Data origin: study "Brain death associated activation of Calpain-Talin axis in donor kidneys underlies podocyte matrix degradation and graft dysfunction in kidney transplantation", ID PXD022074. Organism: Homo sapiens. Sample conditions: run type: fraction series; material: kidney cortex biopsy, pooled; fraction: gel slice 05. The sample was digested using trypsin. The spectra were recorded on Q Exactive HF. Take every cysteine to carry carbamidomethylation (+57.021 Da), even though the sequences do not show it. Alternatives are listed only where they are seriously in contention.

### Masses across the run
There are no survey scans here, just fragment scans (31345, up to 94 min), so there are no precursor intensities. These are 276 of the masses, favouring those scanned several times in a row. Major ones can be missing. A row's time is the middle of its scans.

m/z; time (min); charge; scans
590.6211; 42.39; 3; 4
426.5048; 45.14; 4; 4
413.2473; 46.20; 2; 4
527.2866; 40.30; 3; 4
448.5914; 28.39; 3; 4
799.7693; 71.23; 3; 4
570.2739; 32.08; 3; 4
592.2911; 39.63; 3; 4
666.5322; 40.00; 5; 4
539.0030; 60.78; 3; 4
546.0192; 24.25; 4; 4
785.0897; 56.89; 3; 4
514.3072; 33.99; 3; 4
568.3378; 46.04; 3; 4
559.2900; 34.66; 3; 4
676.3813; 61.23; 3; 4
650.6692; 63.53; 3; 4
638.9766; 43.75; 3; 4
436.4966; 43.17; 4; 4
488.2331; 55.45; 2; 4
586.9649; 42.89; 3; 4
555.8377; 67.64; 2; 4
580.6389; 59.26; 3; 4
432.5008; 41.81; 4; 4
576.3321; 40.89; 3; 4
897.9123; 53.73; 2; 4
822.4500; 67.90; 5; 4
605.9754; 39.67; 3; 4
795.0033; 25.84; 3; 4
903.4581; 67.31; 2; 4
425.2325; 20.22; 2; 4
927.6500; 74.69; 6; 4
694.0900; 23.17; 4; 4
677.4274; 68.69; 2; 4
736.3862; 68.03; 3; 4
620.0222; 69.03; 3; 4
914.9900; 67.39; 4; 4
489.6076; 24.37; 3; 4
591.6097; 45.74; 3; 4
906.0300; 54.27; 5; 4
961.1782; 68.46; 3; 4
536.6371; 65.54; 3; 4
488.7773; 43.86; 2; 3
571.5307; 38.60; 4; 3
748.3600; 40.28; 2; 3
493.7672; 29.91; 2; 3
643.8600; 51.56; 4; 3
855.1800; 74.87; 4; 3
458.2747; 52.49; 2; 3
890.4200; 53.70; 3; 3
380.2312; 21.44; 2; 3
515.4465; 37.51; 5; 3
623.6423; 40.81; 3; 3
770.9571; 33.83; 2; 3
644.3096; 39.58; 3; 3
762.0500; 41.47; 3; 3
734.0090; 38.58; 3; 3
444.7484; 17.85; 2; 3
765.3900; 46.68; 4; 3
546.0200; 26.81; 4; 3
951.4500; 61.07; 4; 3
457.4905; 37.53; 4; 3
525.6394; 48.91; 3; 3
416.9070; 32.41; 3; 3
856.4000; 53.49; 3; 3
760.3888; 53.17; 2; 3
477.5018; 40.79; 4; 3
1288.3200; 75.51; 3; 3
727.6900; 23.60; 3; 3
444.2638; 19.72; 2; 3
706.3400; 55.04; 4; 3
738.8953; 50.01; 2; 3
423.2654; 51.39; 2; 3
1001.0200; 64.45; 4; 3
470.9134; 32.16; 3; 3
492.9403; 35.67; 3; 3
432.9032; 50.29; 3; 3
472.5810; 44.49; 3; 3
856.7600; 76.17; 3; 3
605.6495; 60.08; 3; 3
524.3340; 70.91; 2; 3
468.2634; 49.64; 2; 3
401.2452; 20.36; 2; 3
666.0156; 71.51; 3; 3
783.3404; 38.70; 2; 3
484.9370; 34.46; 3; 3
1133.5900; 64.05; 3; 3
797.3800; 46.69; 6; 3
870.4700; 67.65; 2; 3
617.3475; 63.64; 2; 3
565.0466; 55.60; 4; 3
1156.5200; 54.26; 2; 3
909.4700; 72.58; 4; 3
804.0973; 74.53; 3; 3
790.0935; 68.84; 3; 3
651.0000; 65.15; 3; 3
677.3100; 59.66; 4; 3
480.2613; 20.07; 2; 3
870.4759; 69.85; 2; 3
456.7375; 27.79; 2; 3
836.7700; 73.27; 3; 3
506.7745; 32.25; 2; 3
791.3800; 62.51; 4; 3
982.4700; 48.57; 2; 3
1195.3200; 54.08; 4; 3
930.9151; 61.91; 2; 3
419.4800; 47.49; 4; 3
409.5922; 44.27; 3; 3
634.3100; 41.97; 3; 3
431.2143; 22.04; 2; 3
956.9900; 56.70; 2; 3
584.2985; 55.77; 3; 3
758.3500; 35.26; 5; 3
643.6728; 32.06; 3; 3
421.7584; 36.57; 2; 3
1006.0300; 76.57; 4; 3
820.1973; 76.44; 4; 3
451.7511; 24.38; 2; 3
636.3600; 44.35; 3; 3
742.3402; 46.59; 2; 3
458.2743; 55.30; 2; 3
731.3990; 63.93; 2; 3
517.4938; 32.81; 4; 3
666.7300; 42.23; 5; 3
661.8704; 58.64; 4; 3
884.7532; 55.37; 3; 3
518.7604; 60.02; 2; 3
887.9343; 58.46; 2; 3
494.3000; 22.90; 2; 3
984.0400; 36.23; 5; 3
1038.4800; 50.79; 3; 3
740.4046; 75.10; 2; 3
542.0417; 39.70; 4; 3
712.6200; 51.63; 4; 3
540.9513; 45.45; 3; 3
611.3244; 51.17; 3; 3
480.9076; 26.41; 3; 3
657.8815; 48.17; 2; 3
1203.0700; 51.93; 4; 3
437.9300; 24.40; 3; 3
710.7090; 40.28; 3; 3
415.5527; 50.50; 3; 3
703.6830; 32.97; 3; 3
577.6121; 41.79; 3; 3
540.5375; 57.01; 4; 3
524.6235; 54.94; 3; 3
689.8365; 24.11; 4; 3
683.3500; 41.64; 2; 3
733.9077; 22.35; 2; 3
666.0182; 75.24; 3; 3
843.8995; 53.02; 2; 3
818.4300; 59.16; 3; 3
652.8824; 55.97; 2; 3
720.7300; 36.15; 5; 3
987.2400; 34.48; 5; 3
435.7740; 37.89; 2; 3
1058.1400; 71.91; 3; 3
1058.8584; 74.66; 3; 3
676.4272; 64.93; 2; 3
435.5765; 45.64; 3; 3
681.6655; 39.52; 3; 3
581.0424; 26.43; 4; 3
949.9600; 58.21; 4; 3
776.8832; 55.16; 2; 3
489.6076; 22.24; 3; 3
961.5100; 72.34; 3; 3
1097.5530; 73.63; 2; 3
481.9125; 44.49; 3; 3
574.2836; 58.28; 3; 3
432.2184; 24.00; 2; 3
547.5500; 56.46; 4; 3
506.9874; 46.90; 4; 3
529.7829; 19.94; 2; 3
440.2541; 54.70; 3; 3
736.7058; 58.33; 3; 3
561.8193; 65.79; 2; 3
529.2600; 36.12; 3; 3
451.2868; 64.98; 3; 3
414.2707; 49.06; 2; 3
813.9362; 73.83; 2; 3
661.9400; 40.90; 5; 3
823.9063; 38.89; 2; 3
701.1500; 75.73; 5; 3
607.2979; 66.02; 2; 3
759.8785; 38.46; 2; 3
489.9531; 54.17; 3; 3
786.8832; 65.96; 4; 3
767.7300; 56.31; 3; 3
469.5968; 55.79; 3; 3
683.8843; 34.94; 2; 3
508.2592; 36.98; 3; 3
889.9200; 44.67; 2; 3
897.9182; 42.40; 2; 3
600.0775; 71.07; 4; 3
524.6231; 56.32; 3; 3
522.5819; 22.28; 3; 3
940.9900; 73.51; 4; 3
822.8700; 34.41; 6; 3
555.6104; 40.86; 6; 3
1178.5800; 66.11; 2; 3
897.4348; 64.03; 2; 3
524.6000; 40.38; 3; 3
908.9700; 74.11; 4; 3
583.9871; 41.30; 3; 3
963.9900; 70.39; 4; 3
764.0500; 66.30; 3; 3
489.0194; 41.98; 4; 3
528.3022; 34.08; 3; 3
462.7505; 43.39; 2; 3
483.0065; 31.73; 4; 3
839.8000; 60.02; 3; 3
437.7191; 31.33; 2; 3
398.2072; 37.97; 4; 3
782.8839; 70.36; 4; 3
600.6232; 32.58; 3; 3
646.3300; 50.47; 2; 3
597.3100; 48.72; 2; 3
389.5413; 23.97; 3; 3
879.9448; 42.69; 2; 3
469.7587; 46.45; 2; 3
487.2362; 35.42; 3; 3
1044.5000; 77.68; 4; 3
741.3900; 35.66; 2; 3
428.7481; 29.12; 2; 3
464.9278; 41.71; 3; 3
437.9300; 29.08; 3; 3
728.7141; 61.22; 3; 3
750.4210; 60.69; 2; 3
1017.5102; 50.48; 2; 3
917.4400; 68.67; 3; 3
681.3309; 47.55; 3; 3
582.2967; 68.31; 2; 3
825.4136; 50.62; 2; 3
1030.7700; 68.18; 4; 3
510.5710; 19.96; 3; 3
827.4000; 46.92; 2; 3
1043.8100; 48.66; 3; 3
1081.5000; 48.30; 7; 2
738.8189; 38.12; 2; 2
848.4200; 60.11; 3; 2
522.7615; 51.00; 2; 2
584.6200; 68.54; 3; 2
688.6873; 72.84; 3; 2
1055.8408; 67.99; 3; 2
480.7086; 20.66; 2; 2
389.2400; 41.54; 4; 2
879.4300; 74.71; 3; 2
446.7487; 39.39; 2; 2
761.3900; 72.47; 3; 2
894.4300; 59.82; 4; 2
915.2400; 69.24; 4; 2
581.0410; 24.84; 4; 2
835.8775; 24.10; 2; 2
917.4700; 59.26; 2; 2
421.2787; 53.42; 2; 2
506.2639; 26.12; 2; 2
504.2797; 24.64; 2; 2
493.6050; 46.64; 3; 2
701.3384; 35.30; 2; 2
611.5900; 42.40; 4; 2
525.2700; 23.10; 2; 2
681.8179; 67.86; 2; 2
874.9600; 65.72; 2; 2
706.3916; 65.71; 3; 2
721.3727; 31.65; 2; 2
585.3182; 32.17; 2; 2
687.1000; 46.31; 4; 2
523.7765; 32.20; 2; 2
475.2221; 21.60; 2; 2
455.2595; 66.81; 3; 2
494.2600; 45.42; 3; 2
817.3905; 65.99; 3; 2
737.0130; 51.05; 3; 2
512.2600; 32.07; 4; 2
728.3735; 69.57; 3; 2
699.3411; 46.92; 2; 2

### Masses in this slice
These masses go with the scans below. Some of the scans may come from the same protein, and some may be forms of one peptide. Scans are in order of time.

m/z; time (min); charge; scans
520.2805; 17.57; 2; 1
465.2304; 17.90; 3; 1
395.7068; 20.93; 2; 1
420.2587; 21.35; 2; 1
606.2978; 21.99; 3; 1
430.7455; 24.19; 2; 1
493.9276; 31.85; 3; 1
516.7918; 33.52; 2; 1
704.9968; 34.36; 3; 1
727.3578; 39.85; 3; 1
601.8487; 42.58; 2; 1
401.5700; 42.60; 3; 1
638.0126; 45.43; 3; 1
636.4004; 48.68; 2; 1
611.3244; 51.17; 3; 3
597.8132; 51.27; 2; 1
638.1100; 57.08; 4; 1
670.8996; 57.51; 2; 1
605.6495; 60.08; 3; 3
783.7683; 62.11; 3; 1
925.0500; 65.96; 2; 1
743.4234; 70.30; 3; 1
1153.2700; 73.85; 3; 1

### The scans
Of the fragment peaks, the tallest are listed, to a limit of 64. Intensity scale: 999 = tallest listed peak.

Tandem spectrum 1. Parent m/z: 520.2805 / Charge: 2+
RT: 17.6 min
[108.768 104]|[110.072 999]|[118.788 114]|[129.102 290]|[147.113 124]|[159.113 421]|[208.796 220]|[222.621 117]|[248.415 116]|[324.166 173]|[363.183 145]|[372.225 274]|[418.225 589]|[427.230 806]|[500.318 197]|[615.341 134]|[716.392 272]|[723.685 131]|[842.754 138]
Proposed sequence: SVHTDKPGAK
ID confidence: 0.99
Runners-up: nothing close
From: Protein mono-ADP-ribosyltransferase PARP14 (PARP14, Q460N5)
Identified fragments:
110.072: imm. H
129.102: y1-H2O+
147.113: y1+
159.113: a2+
324.166: b3+
372.225: y4+
418.225: y8-H2O++
427.230: y8++
500.318: y5+
615.341: y6+
716.392: y7+

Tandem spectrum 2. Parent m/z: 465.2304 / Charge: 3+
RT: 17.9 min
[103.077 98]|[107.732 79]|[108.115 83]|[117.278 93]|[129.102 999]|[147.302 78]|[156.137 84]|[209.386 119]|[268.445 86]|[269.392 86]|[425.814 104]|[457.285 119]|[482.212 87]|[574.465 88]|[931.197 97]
Proposed sequence: KKPDEFNVCEK
ID confidence: 0.45
Runners-up: nothing close
From: Zinc finger protein 248 (ZNF248, Q8NDW4), if the peptide is right
Identified fragments:
129.102: b2++

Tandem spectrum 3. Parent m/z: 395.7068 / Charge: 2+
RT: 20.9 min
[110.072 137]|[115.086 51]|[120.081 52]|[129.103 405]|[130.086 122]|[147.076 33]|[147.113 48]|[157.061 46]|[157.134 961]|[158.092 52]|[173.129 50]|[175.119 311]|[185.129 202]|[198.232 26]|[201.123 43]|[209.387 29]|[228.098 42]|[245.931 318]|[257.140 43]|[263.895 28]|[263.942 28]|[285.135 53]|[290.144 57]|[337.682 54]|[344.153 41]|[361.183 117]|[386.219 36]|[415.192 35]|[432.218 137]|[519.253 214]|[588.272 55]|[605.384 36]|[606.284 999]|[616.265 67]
Proposed sequence: ALSSAGER
ID confidence: 0.99
Runners-up: nothing close
From: Laminin subunit beta-2 (LAMB2, P55268)
Identified fragments:
157.134: a2+
158.092: y1-NH3+
173.129: internal-LS-CO
175.119: y1+
185.129: b2+
201.123: internal-LS
344.153: y3-NH3+
361.183: y3+
415.192: y4-NH3+
432.218: y4+
519.253: y5+
588.272: y6-H2O+
606.284: y6+

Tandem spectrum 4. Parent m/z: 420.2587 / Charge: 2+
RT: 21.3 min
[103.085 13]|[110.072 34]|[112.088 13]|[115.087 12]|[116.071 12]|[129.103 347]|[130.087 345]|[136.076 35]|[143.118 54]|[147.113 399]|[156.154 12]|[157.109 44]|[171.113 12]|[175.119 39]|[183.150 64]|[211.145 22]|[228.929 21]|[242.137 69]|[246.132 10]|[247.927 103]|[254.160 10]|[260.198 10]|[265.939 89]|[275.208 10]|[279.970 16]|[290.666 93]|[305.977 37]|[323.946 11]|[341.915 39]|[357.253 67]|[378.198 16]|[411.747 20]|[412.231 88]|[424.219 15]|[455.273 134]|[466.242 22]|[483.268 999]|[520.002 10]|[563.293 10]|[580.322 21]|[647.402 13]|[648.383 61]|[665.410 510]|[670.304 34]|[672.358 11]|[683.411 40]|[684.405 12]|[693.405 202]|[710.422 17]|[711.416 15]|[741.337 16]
Proposed sequence: RPSAAPIK
ID confidence: 0.99
Runners-up: nothing close
From: Cytoskeleton-associated protein 5 (CKAP5, Q14008)
Identified fragments:
112.088: imm. R-NH3
129.103: y1-H2O+
130.087: y1-NH3+
147.113: y1+
183.150: internal-PI-CO
211.145: internal-PI
242.137: b5++
254.160: b2+
260.198: y2+
290.666: b6++
357.253: y3+
411.747: precursor-NH3++
412.231: b4+
424.219: internal-PSAAP
455.273: a5+
466.242: b5-NH3+
483.268: b5+
563.293: b6-NH3+
580.322: b6+
665.410: a7+
683.411: y7+
693.405: b7+

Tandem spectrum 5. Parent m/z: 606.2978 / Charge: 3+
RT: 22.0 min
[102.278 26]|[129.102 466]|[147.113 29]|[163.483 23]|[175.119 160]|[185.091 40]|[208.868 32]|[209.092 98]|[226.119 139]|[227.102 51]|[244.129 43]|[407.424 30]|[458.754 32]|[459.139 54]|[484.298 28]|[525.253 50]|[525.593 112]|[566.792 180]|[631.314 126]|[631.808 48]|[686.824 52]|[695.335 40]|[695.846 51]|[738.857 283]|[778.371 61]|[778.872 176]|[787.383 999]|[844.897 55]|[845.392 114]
Proposed sequence: KDPSQESEENTAAVRR
ID confidence: 0.99
Runners-up: nothing close
From: Na(+)/dicarboxylate cotransporter 3 (SLC13A3, Q8WWT9)
Identified fragments:
175.119: y1+
185.091: internal-PS
226.119: b2-H2O+
227.102: b2-NH3+
244.129: b2+
458.754: y8++
484.298: y4-NH3+
566.792: y10++
631.314: y11++
686.824: y12-NH3++
695.335: y12++
738.857: y13++
778.371: y14-H2O++
778.872: y14-NH3++
787.383: y14++
844.897: y15++

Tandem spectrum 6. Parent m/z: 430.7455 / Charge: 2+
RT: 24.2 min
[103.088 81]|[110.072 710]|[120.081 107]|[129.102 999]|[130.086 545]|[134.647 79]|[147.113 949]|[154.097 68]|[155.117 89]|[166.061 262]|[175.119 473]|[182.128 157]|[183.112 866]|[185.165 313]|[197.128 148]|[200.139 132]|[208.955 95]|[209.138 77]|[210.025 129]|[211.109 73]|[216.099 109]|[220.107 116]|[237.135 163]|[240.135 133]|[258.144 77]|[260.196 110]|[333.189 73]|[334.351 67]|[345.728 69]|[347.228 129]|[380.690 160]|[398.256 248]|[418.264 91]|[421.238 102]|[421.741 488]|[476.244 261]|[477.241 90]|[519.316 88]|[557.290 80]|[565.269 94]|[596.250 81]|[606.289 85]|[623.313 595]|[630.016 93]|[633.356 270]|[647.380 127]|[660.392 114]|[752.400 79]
Proposed sequence: QVNTASIK
ID confidence: 0.99
Runners-up: nothing close
From: Unconventional myosin-XVB (MYO15B, Q96JP2)
Identified fragments:
129.102: y1-H2O+
130.086: y1-NH3+
147.113: y1+
200.139: a2+
211.109: b2-NH3+
260.196: y2+
347.228: y3+
418.264: y4+
421.741: precursor-H2O++
519.316: y5+
633.356: y6+

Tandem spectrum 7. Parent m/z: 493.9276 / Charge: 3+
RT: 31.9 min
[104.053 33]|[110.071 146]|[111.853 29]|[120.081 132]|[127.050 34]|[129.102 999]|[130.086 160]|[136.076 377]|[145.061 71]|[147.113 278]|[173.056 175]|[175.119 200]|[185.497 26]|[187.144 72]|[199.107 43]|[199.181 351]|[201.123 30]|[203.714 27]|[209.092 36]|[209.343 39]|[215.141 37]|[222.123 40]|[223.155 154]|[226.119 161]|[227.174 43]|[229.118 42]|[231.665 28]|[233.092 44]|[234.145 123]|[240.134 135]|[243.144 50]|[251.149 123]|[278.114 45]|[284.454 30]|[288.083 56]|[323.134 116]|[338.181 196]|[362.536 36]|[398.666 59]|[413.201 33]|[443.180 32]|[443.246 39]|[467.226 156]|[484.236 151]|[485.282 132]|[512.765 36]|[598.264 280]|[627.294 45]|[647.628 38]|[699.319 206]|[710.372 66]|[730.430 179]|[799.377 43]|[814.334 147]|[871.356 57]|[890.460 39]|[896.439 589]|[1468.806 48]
Proposed sequence: IIDNKPSIDSYSK
ID confidence: 0.99
Runners-up: nothing close
From: ATP-dependent translocase ABCB1 (ABCB1, P08183)
Identified fragments:
129.102: y1-H2O+
130.086: y1-NH3+
136.076: imm. Y
147.113: y1+
199.107: y3++
199.181: a2+
227.174: b2+
234.145: y2+
413.201: internal-PSID
484.236: y4+
512.765: y9++
627.294: y11++
799.377: y7+
896.439: y8+

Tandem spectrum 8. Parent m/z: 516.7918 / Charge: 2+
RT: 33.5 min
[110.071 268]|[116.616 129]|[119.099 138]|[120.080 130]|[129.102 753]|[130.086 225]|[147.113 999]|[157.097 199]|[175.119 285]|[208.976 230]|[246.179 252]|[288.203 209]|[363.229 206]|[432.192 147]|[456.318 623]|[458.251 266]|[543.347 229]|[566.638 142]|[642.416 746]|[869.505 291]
Proposed sequence: VGSM(+15.99)VSPLVK
ID confidence: 0.99
Runners-up: nothing close
From: Organic anion transporter 3 (SLC22A8, Q8TCC7)
Identified fragments:
129.102: a2+
130.086: y1-NH3+
147.113: y1+
157.097: b2+
246.179: y2+
456.318: y4+
458.251: y9-H2O++
543.347: y5+
642.416: y6+
869.505: y9-CH4SO+

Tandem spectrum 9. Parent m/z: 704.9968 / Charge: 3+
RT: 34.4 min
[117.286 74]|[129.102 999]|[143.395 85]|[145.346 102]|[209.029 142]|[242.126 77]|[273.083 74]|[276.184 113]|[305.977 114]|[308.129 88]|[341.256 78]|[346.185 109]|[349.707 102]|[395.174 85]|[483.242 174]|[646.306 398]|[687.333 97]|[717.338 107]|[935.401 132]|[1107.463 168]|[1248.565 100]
Proposed sequence: LKVEGYSGTAGDSMAYHNGR
ID confidence: 0.90
Runners-up: nothing close
From: Tenascin (TNC, P24821)
Identified fragments:
242.126: y4++
341.256: b3+
346.185: y3+
483.242: y4+
646.306: y5+
717.338: y6+
935.401: y8+
1107.463: y10+
1248.565: b13-NH3+

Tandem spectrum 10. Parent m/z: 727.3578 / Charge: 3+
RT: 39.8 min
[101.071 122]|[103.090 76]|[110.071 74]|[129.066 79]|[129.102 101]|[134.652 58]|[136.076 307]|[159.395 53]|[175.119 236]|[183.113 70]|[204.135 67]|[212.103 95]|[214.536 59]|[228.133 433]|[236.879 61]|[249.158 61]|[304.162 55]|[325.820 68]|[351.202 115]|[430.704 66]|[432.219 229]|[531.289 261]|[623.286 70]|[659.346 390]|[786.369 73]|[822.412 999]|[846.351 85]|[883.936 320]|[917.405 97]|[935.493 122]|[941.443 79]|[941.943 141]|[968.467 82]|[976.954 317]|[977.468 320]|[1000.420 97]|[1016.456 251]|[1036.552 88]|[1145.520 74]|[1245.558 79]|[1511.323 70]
Proposed sequence: GAVADTRDTEQTLYQVQER
ID confidence: 0.99
Runners-up: nothing close
From: Laminin subunit beta-2 (LAMB2, P55268)
Identified fragments:
101.071: a2+
129.066: b2+
136.076: imm. Y
175.119: y1+
228.133: b3+
304.162: y2+
432.219: y3+
531.289: y4+
623.286: b12++
659.346: y5+
786.369: b8+
822.412: y6+
883.936: y14++
935.493: y7+
941.443: y15++
941.943: y15++ 13C
968.467: y16-NH3++
976.954: y16++
1016.456: b10+
1036.552: y8+
1245.558: b12+

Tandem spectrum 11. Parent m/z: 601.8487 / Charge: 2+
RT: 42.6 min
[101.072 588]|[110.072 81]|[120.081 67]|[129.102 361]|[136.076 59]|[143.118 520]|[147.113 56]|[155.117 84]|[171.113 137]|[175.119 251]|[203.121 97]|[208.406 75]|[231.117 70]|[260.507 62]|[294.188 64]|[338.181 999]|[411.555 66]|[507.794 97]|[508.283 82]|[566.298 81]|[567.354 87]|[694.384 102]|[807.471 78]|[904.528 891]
Proposed sequence: GLQPLKLDYR
ID confidence: 0.99
Runners-up: nothing close
From: Protein scribble homolog (SCRIB, Q14160)
Identified fragments:
101.072: imm. Q
136.076: imm. Y
143.118: a2+
171.113: b2+
175.119: y1+
338.181: y2+
507.794: y8-H2O++
508.283: y8-NH3++
566.298: y4+
567.354: internal-PLKLD
694.384: y5+
807.471: y6+
904.528: y7+

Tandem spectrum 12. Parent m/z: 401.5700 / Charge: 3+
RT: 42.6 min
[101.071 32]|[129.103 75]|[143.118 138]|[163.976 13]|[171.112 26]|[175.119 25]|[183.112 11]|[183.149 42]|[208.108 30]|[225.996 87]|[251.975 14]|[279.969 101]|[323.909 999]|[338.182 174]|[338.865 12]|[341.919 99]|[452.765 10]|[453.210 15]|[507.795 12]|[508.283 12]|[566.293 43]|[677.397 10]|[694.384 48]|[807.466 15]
Same neutral mass as scan 11, at another charge and at about the same time. The peaks in common include scan 11's b2+, y1+, y2+, y4+, y5+ and y6+.
Proposed sequence: GLQPLKLDYR
ID confidence: 0.99
Runners-up: nothing close
From: Protein scribble homolog (SCRIB, Q14160)
Identified fragments:
101.071: imm. Q
143.118: a2+
171.112: b2+
175.119: y1+
338.182: y2+
452.765: y7++
453.210: y3+
507.795: y8-H2O++
508.283: y8-NH3++
566.293: y4+
694.384: y5+
807.466: y6+

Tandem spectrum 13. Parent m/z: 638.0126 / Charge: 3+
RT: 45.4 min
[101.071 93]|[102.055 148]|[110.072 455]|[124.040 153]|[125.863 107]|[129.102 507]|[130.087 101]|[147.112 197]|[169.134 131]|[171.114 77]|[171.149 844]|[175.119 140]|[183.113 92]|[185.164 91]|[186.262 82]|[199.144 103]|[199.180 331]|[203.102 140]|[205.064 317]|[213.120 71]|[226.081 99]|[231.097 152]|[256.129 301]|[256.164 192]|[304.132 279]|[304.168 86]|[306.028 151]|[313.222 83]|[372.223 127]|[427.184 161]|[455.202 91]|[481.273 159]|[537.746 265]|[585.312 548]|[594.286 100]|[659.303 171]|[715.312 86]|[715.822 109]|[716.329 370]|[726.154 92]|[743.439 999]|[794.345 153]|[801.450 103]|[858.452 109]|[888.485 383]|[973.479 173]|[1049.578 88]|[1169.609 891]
Proposed sequence: VVGM(+15.99)VGALPVDDPTLREK
ID confidence: 0.90
Runners-up: nothing close
From: N-acetyltransferase 8 (NAT8, Q9UHE5)
Identified fragments:
102.055: imm. E
129.102: y1-H2O+
130.087: y1-NH3+
147.112: y1+
171.149: a2+
199.144: b2+
205.064: internal-GM(+15.99)
256.164: b3+
304.132: internal-VGM(+15.99)
372.223: y6++
427.184: internal-PVDD
585.312: y10++
743.439: y6+
858.452: y7+
973.479: y8+
1169.609: b12+

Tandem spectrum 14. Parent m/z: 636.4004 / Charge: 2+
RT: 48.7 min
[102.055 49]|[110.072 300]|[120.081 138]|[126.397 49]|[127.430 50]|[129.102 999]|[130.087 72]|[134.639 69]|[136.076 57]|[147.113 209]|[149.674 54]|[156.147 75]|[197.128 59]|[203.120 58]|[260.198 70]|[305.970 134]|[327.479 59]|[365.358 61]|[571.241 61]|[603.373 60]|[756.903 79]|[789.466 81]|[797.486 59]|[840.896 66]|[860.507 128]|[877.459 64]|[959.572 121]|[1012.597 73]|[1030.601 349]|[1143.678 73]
Proposed sequence: KLAVASVTEILK
ID confidence: 0.99
Runners-up: nothing close
From: DnaJ homolog subfamily C member 13 (DNAJC13, O75165)
Identified fragments:
102.055: imm. E
129.102: y1-H2O+
130.087: y1-NH3+
147.113: y1+
260.198: y2+
603.373: y5+
789.466: y7+
860.507: y8+
959.572: y9+
1012.597: b10+
1030.601: y10+
1143.678: y11+

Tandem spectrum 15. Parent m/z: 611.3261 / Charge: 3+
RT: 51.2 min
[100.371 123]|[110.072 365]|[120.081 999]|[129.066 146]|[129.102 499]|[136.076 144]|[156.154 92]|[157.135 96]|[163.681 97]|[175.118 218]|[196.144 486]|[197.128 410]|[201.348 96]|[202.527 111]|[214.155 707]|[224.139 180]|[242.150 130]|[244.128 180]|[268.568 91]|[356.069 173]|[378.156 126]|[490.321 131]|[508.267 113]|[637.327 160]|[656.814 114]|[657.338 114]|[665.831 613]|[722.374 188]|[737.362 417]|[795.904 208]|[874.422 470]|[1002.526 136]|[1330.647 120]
Proposed sequence: QIFLGGVDKHTQFWR
ID confidence: 0.99
Runners-up: nothing close
From: ADP/ATP translocase 3 (SLC25A6, P12236)
Identified fragments:
110.072: imm. H
120.081: imm. F
175.118: y1+
214.155: a2+
224.139: b2-H2O+
242.150: b2+
244.128: internal-DK
508.267: y3+
637.327: y10++
665.831: y11++
722.374: y12++
737.362: y5+
795.904: y13++
874.422: y6+
1002.526: y7+
1330.647: y11+

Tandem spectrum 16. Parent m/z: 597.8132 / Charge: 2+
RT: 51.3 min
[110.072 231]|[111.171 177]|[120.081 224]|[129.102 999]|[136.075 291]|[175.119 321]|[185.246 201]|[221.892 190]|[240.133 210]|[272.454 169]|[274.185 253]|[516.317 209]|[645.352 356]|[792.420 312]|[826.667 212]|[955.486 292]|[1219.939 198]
Proposed sequence: (-17.03)-QKYFELEVR
ID confidence: 0.99
Runners-up: nothing close
From: Protein scribble homolog (SCRIB, Q14160)
Identified fragments:
120.081: imm. F
136.075: imm. Y
175.119: y1+
240.133: b2+
274.185: y2+
516.317: y4+
645.352: y5+
792.420: y6+
955.486: y7+

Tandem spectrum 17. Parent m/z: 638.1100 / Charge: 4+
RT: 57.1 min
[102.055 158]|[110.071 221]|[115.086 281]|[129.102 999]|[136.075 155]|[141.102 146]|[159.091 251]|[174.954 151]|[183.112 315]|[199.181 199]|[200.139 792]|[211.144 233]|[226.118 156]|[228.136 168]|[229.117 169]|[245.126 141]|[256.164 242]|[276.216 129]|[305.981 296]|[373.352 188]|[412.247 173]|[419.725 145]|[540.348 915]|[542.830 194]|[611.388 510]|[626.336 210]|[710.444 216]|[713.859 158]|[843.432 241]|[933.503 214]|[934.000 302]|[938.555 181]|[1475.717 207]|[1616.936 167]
Proposed sequence: AAILWKPGAPFSIEEVEVAPPKAK as its M+1 isotope
ID confidence: 0.90
Runners-up: nothing close
From: Alcohol dehydrogenase 6 (ADH6, P28332)
Identified fragments:
102.055: imm. E
115.086: a2+
129.102: y1-H2O+
159.091: imm. W
200.139: y2-H2O+
226.118: internal-PGA
256.164: b3+
540.348: y5+
611.388: y6+
710.444: y7+
933.503: y18++
934.000: y18++ 13C
938.555: y9+

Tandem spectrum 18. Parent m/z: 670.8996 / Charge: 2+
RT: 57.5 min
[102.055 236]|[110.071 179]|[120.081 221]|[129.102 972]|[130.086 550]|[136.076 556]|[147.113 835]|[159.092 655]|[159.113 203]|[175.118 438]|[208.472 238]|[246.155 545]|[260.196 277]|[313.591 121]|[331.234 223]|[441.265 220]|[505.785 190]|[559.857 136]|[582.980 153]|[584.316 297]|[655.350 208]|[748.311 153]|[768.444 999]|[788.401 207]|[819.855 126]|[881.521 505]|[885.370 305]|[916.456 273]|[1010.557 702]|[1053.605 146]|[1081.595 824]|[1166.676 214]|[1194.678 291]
Proposed sequence: ARQLDALLEALK
ID confidence: 0.99
Runners-up: nothing close
From: Laminin subunit beta-2 (LAMB2, P55268)
Identified fragments:
102.055: imm. E
129.102: y1-H2O+
130.086: y1-NH3+
147.113: y1+
260.196: y2+
331.234: y3+
441.265: b8++
505.785: b9++
584.316: b5+
655.350: b6+
768.444: b7+
881.521: b8+
1010.557: b9+
1053.605: a10+
1081.595: b10+
1194.678: b11+

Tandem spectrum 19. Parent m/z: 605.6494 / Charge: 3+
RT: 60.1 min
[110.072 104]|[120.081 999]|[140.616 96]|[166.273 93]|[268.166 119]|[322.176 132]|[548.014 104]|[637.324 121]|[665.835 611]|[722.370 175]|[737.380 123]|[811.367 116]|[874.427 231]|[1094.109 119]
Relative to scan 15, this peptide measures about 17.03 Da lighter. The peaks in common include that scan's y6+, y10++, y11++ and y12++.
Proposed sequence: (-17.03)-QIFLGGVDKHTQFWR
ID confidence: 0.90
Runners-up: nothing close
From: ADP/ATP translocase 3 (SLC25A6, P12236)
Identified fragments:
110.072: imm. H
120.081: imm. F
637.324: y10++
665.835: y11++
722.370: y12++
737.380: y5+
874.427: y6+

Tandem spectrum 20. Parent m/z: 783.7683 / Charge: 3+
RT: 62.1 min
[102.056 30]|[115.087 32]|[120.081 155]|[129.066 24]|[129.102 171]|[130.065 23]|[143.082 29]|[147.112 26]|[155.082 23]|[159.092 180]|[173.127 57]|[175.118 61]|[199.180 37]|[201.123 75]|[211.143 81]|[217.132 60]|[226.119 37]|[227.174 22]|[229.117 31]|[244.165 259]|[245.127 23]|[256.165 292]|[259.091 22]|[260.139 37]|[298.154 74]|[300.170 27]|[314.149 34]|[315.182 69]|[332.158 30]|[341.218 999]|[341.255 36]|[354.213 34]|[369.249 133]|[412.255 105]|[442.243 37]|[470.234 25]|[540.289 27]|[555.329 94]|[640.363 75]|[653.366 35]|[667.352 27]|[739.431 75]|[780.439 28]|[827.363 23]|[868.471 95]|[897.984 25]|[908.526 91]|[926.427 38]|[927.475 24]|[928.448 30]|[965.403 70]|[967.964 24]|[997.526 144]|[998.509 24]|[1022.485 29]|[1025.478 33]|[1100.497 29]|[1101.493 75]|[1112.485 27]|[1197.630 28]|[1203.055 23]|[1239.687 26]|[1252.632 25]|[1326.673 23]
Proposed sequence: AAILWKPGAPFSIEEVEVAPPK
ID confidence: 0.99
Runners-up: nothing close
From: Alcohol dehydrogenase 6 (ADH6, P28332)
Identified fragments:
102.056: imm. E
115.087: a2+
120.081: imm. F
129.066: internal-GA
129.102: y1-H2O+
143.082: b2+
147.112: y1+
155.082: internal-PG
159.092: imm. W
173.127: internal-SI-CO
199.180: internal-IL-CO
201.123: internal-SI
217.132: internal-PF-CO
226.119: internal-PGA
227.174: internal-IL
229.117: internal-EV
244.165: y2+
245.127: internal-PF
256.165: b3+
259.091: internal-EE
300.170: internal-LW
314.149: internal-PFS-H2O
315.182: internal-WK
332.158: internal-PFS
341.218: y3+
341.255: a4+
354.213: internal-KPGA
369.249: b4+
412.255: y4+
555.329: b5+
640.363: y6+
739.431: y7+
868.471: y8+
897.984: y17++
908.526: b9+
997.526: y9+
1197.630: y11+
1239.687: b12+
1326.673: y12-H2O+

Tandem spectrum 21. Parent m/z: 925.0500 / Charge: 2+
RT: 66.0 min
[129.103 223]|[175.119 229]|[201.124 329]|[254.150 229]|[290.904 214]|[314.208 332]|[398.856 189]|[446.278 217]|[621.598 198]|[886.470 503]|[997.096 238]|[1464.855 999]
Proposed sequence: TVLAPGVVLIVQQGDLAR
ID confidence: 0.90
Runners-up: nothing close
From: Protein mono-ADP-ribosyltransferase PARP14 (PARP14, Q460N5)
Identified fragments:
175.119: y1+
201.124: b2+
254.150: internal-PGV
314.208: b3+
886.470: y8+
1464.855: y14+

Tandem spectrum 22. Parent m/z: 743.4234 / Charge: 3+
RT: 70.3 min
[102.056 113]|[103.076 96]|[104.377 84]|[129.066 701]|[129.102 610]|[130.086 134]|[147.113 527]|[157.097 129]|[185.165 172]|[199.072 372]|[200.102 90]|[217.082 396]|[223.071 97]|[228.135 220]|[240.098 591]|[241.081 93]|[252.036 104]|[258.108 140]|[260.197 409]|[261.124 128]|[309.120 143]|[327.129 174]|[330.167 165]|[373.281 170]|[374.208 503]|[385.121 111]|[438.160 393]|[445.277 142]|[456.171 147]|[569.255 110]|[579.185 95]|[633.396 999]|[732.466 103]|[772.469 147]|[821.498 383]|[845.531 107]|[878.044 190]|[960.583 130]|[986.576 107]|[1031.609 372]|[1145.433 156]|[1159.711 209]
Proposed sequence: EQSELVAQALKADLVPYLLK
ID confidence: 0.99
Runners-up: nothing close
From: DnaJ homolog subfamily C member 13 (DNAJC13, O75165)
Identified fragments:
102.056: a1+
129.102: y1-H2O+
130.086: y1-NH3+
147.113: y1+
199.072: internal-SE-H2O
200.102: internal-AQ
217.082: internal-SE
240.098: b2-H2O+
241.081: b2-NH3+
258.108: b2+
260.197: y2+
261.124: internal-PY
327.129: b3-H2O+
330.167: internal-SEL
373.281: y3+
374.208: internal-PYL
456.171: b4-H2O+
569.255: b5-H2O+
633.396: y5+
732.466: y6+
821.498: y15++
878.044: y16++
960.583: y8+
1031.609: y9+
1159.711: y10+

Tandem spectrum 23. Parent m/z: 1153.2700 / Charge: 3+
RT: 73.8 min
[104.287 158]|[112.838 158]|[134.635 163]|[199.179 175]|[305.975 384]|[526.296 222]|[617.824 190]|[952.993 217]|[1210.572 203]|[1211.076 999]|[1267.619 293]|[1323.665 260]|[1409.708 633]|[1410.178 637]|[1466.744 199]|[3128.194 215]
Proposed sequence: LINNAITALLSQEGDVVASNAELESQ(+0.98)FQAVRR
ID confidence: 0.20
Runners-up: LINNAITALLSQEGDVVASNAELESQFQ(+0.98)AVRR, probability 0.20; LINNAITALLSQEGDVVASN(+0.98)AELESQFQAVRR, probability 0.15
These differ only in where the modification sits.
From: DnaJ homolog subfamily C member 13 (DNAJC13, O75165), if the peptide is right
Identified fragments under the best match:
199.179: a2+
526.296: b5+
617.824: y10++
952.993: y17++
1211.076: y22++
1267.619: y23++
1466.744: y27++

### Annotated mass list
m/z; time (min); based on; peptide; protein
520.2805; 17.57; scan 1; SVHTDKPGAK; PARP14
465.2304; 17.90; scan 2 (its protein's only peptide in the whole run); KKPDEFNVCEK (only a guess); ZNF248, if the peptide is right (rests on one peptide)
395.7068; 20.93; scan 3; ALSSAGER; LAMB2
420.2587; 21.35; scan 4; RPSAAPIK; CKAP5
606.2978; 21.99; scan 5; KDPSQESEENTAAVRR; SLC13A3
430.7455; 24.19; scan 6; QVNTASIK; MYO15B
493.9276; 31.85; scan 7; IIDNKPSIDSYSK; ABCB1
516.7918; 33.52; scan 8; VGSM(+15.99)VSPLVK; SLC22A8
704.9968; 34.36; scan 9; LKVEGYSGTAGDSMAYHNGR; TNC
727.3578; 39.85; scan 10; GAVADTRDTEQTLYQVQER; LAMB2
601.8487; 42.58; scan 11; GLQPLKLDYR; SCRIB
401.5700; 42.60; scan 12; GLQPLKLDYR; SCRIB
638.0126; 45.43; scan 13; VVGM(+15.99)VGALPVDDPTLREK; NAT8
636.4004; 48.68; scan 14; KLAVASVTEILK; DNAJC13
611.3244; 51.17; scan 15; QIFLGGVDKHTQFWR; SLC25A6
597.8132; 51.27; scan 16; (-17.03)-QKYFELEVR; SCRIB
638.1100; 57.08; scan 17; AAILWKPGAPFSIEEVEVAPPKAK as its M+1 isotope; ADH6
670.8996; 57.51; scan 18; ARQLDALLEALK; LAMB2
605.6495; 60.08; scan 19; (-17.03)-QIFLGGVDKHTQFWR; SLC25A6
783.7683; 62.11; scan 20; AAILWKPGAPFSIEEVEVAPPK; ADH6
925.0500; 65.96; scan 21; TVLAPGVVLIVQQGDLAR; PARP14
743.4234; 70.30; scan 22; EQSELVAQALKADLVPYLLK; DNAJC13
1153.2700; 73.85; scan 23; LINNAITALLSQEGDVVASNAELESQ(+0.98)FQAVRR (only a guess); DNAJC13, if the peptide is right

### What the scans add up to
- Scans 1 and 21: 2 peptides of Protein mono-ADP-ribosyltransferase PARP14 (PARP14, Q460N5). These scans cover residues 742-751 and 796-813 of its 1801 residues.
- Scans 3, 10 and 18: 3 peptides of Laminin subunit beta-2 (LAMB2, P55268). These scans cover residues 1627-1645 and 1652-1671 of its 1798 residues.
- Scans 11, 12 and 16: 2 peptides of Protein scribble homolog (SCRIB, Q14160). These scans cover residues 1260-1269 and 1358-1366 of its 1655 residues.
- Scans 14 and 22: 2 peptides of DnaJ homolog subfamily C member 13 (DNAJC13, O75165). These scans cover residues 1620-1631 and 2120-2139 of its 2243 residues. Scan 23 may belong here too.
- Scans 17 and 20: 2 peptides of Alcohol dehydrogenase 6 (ADH6, P28332). These scans cover residues 12-35 of its 368 residues.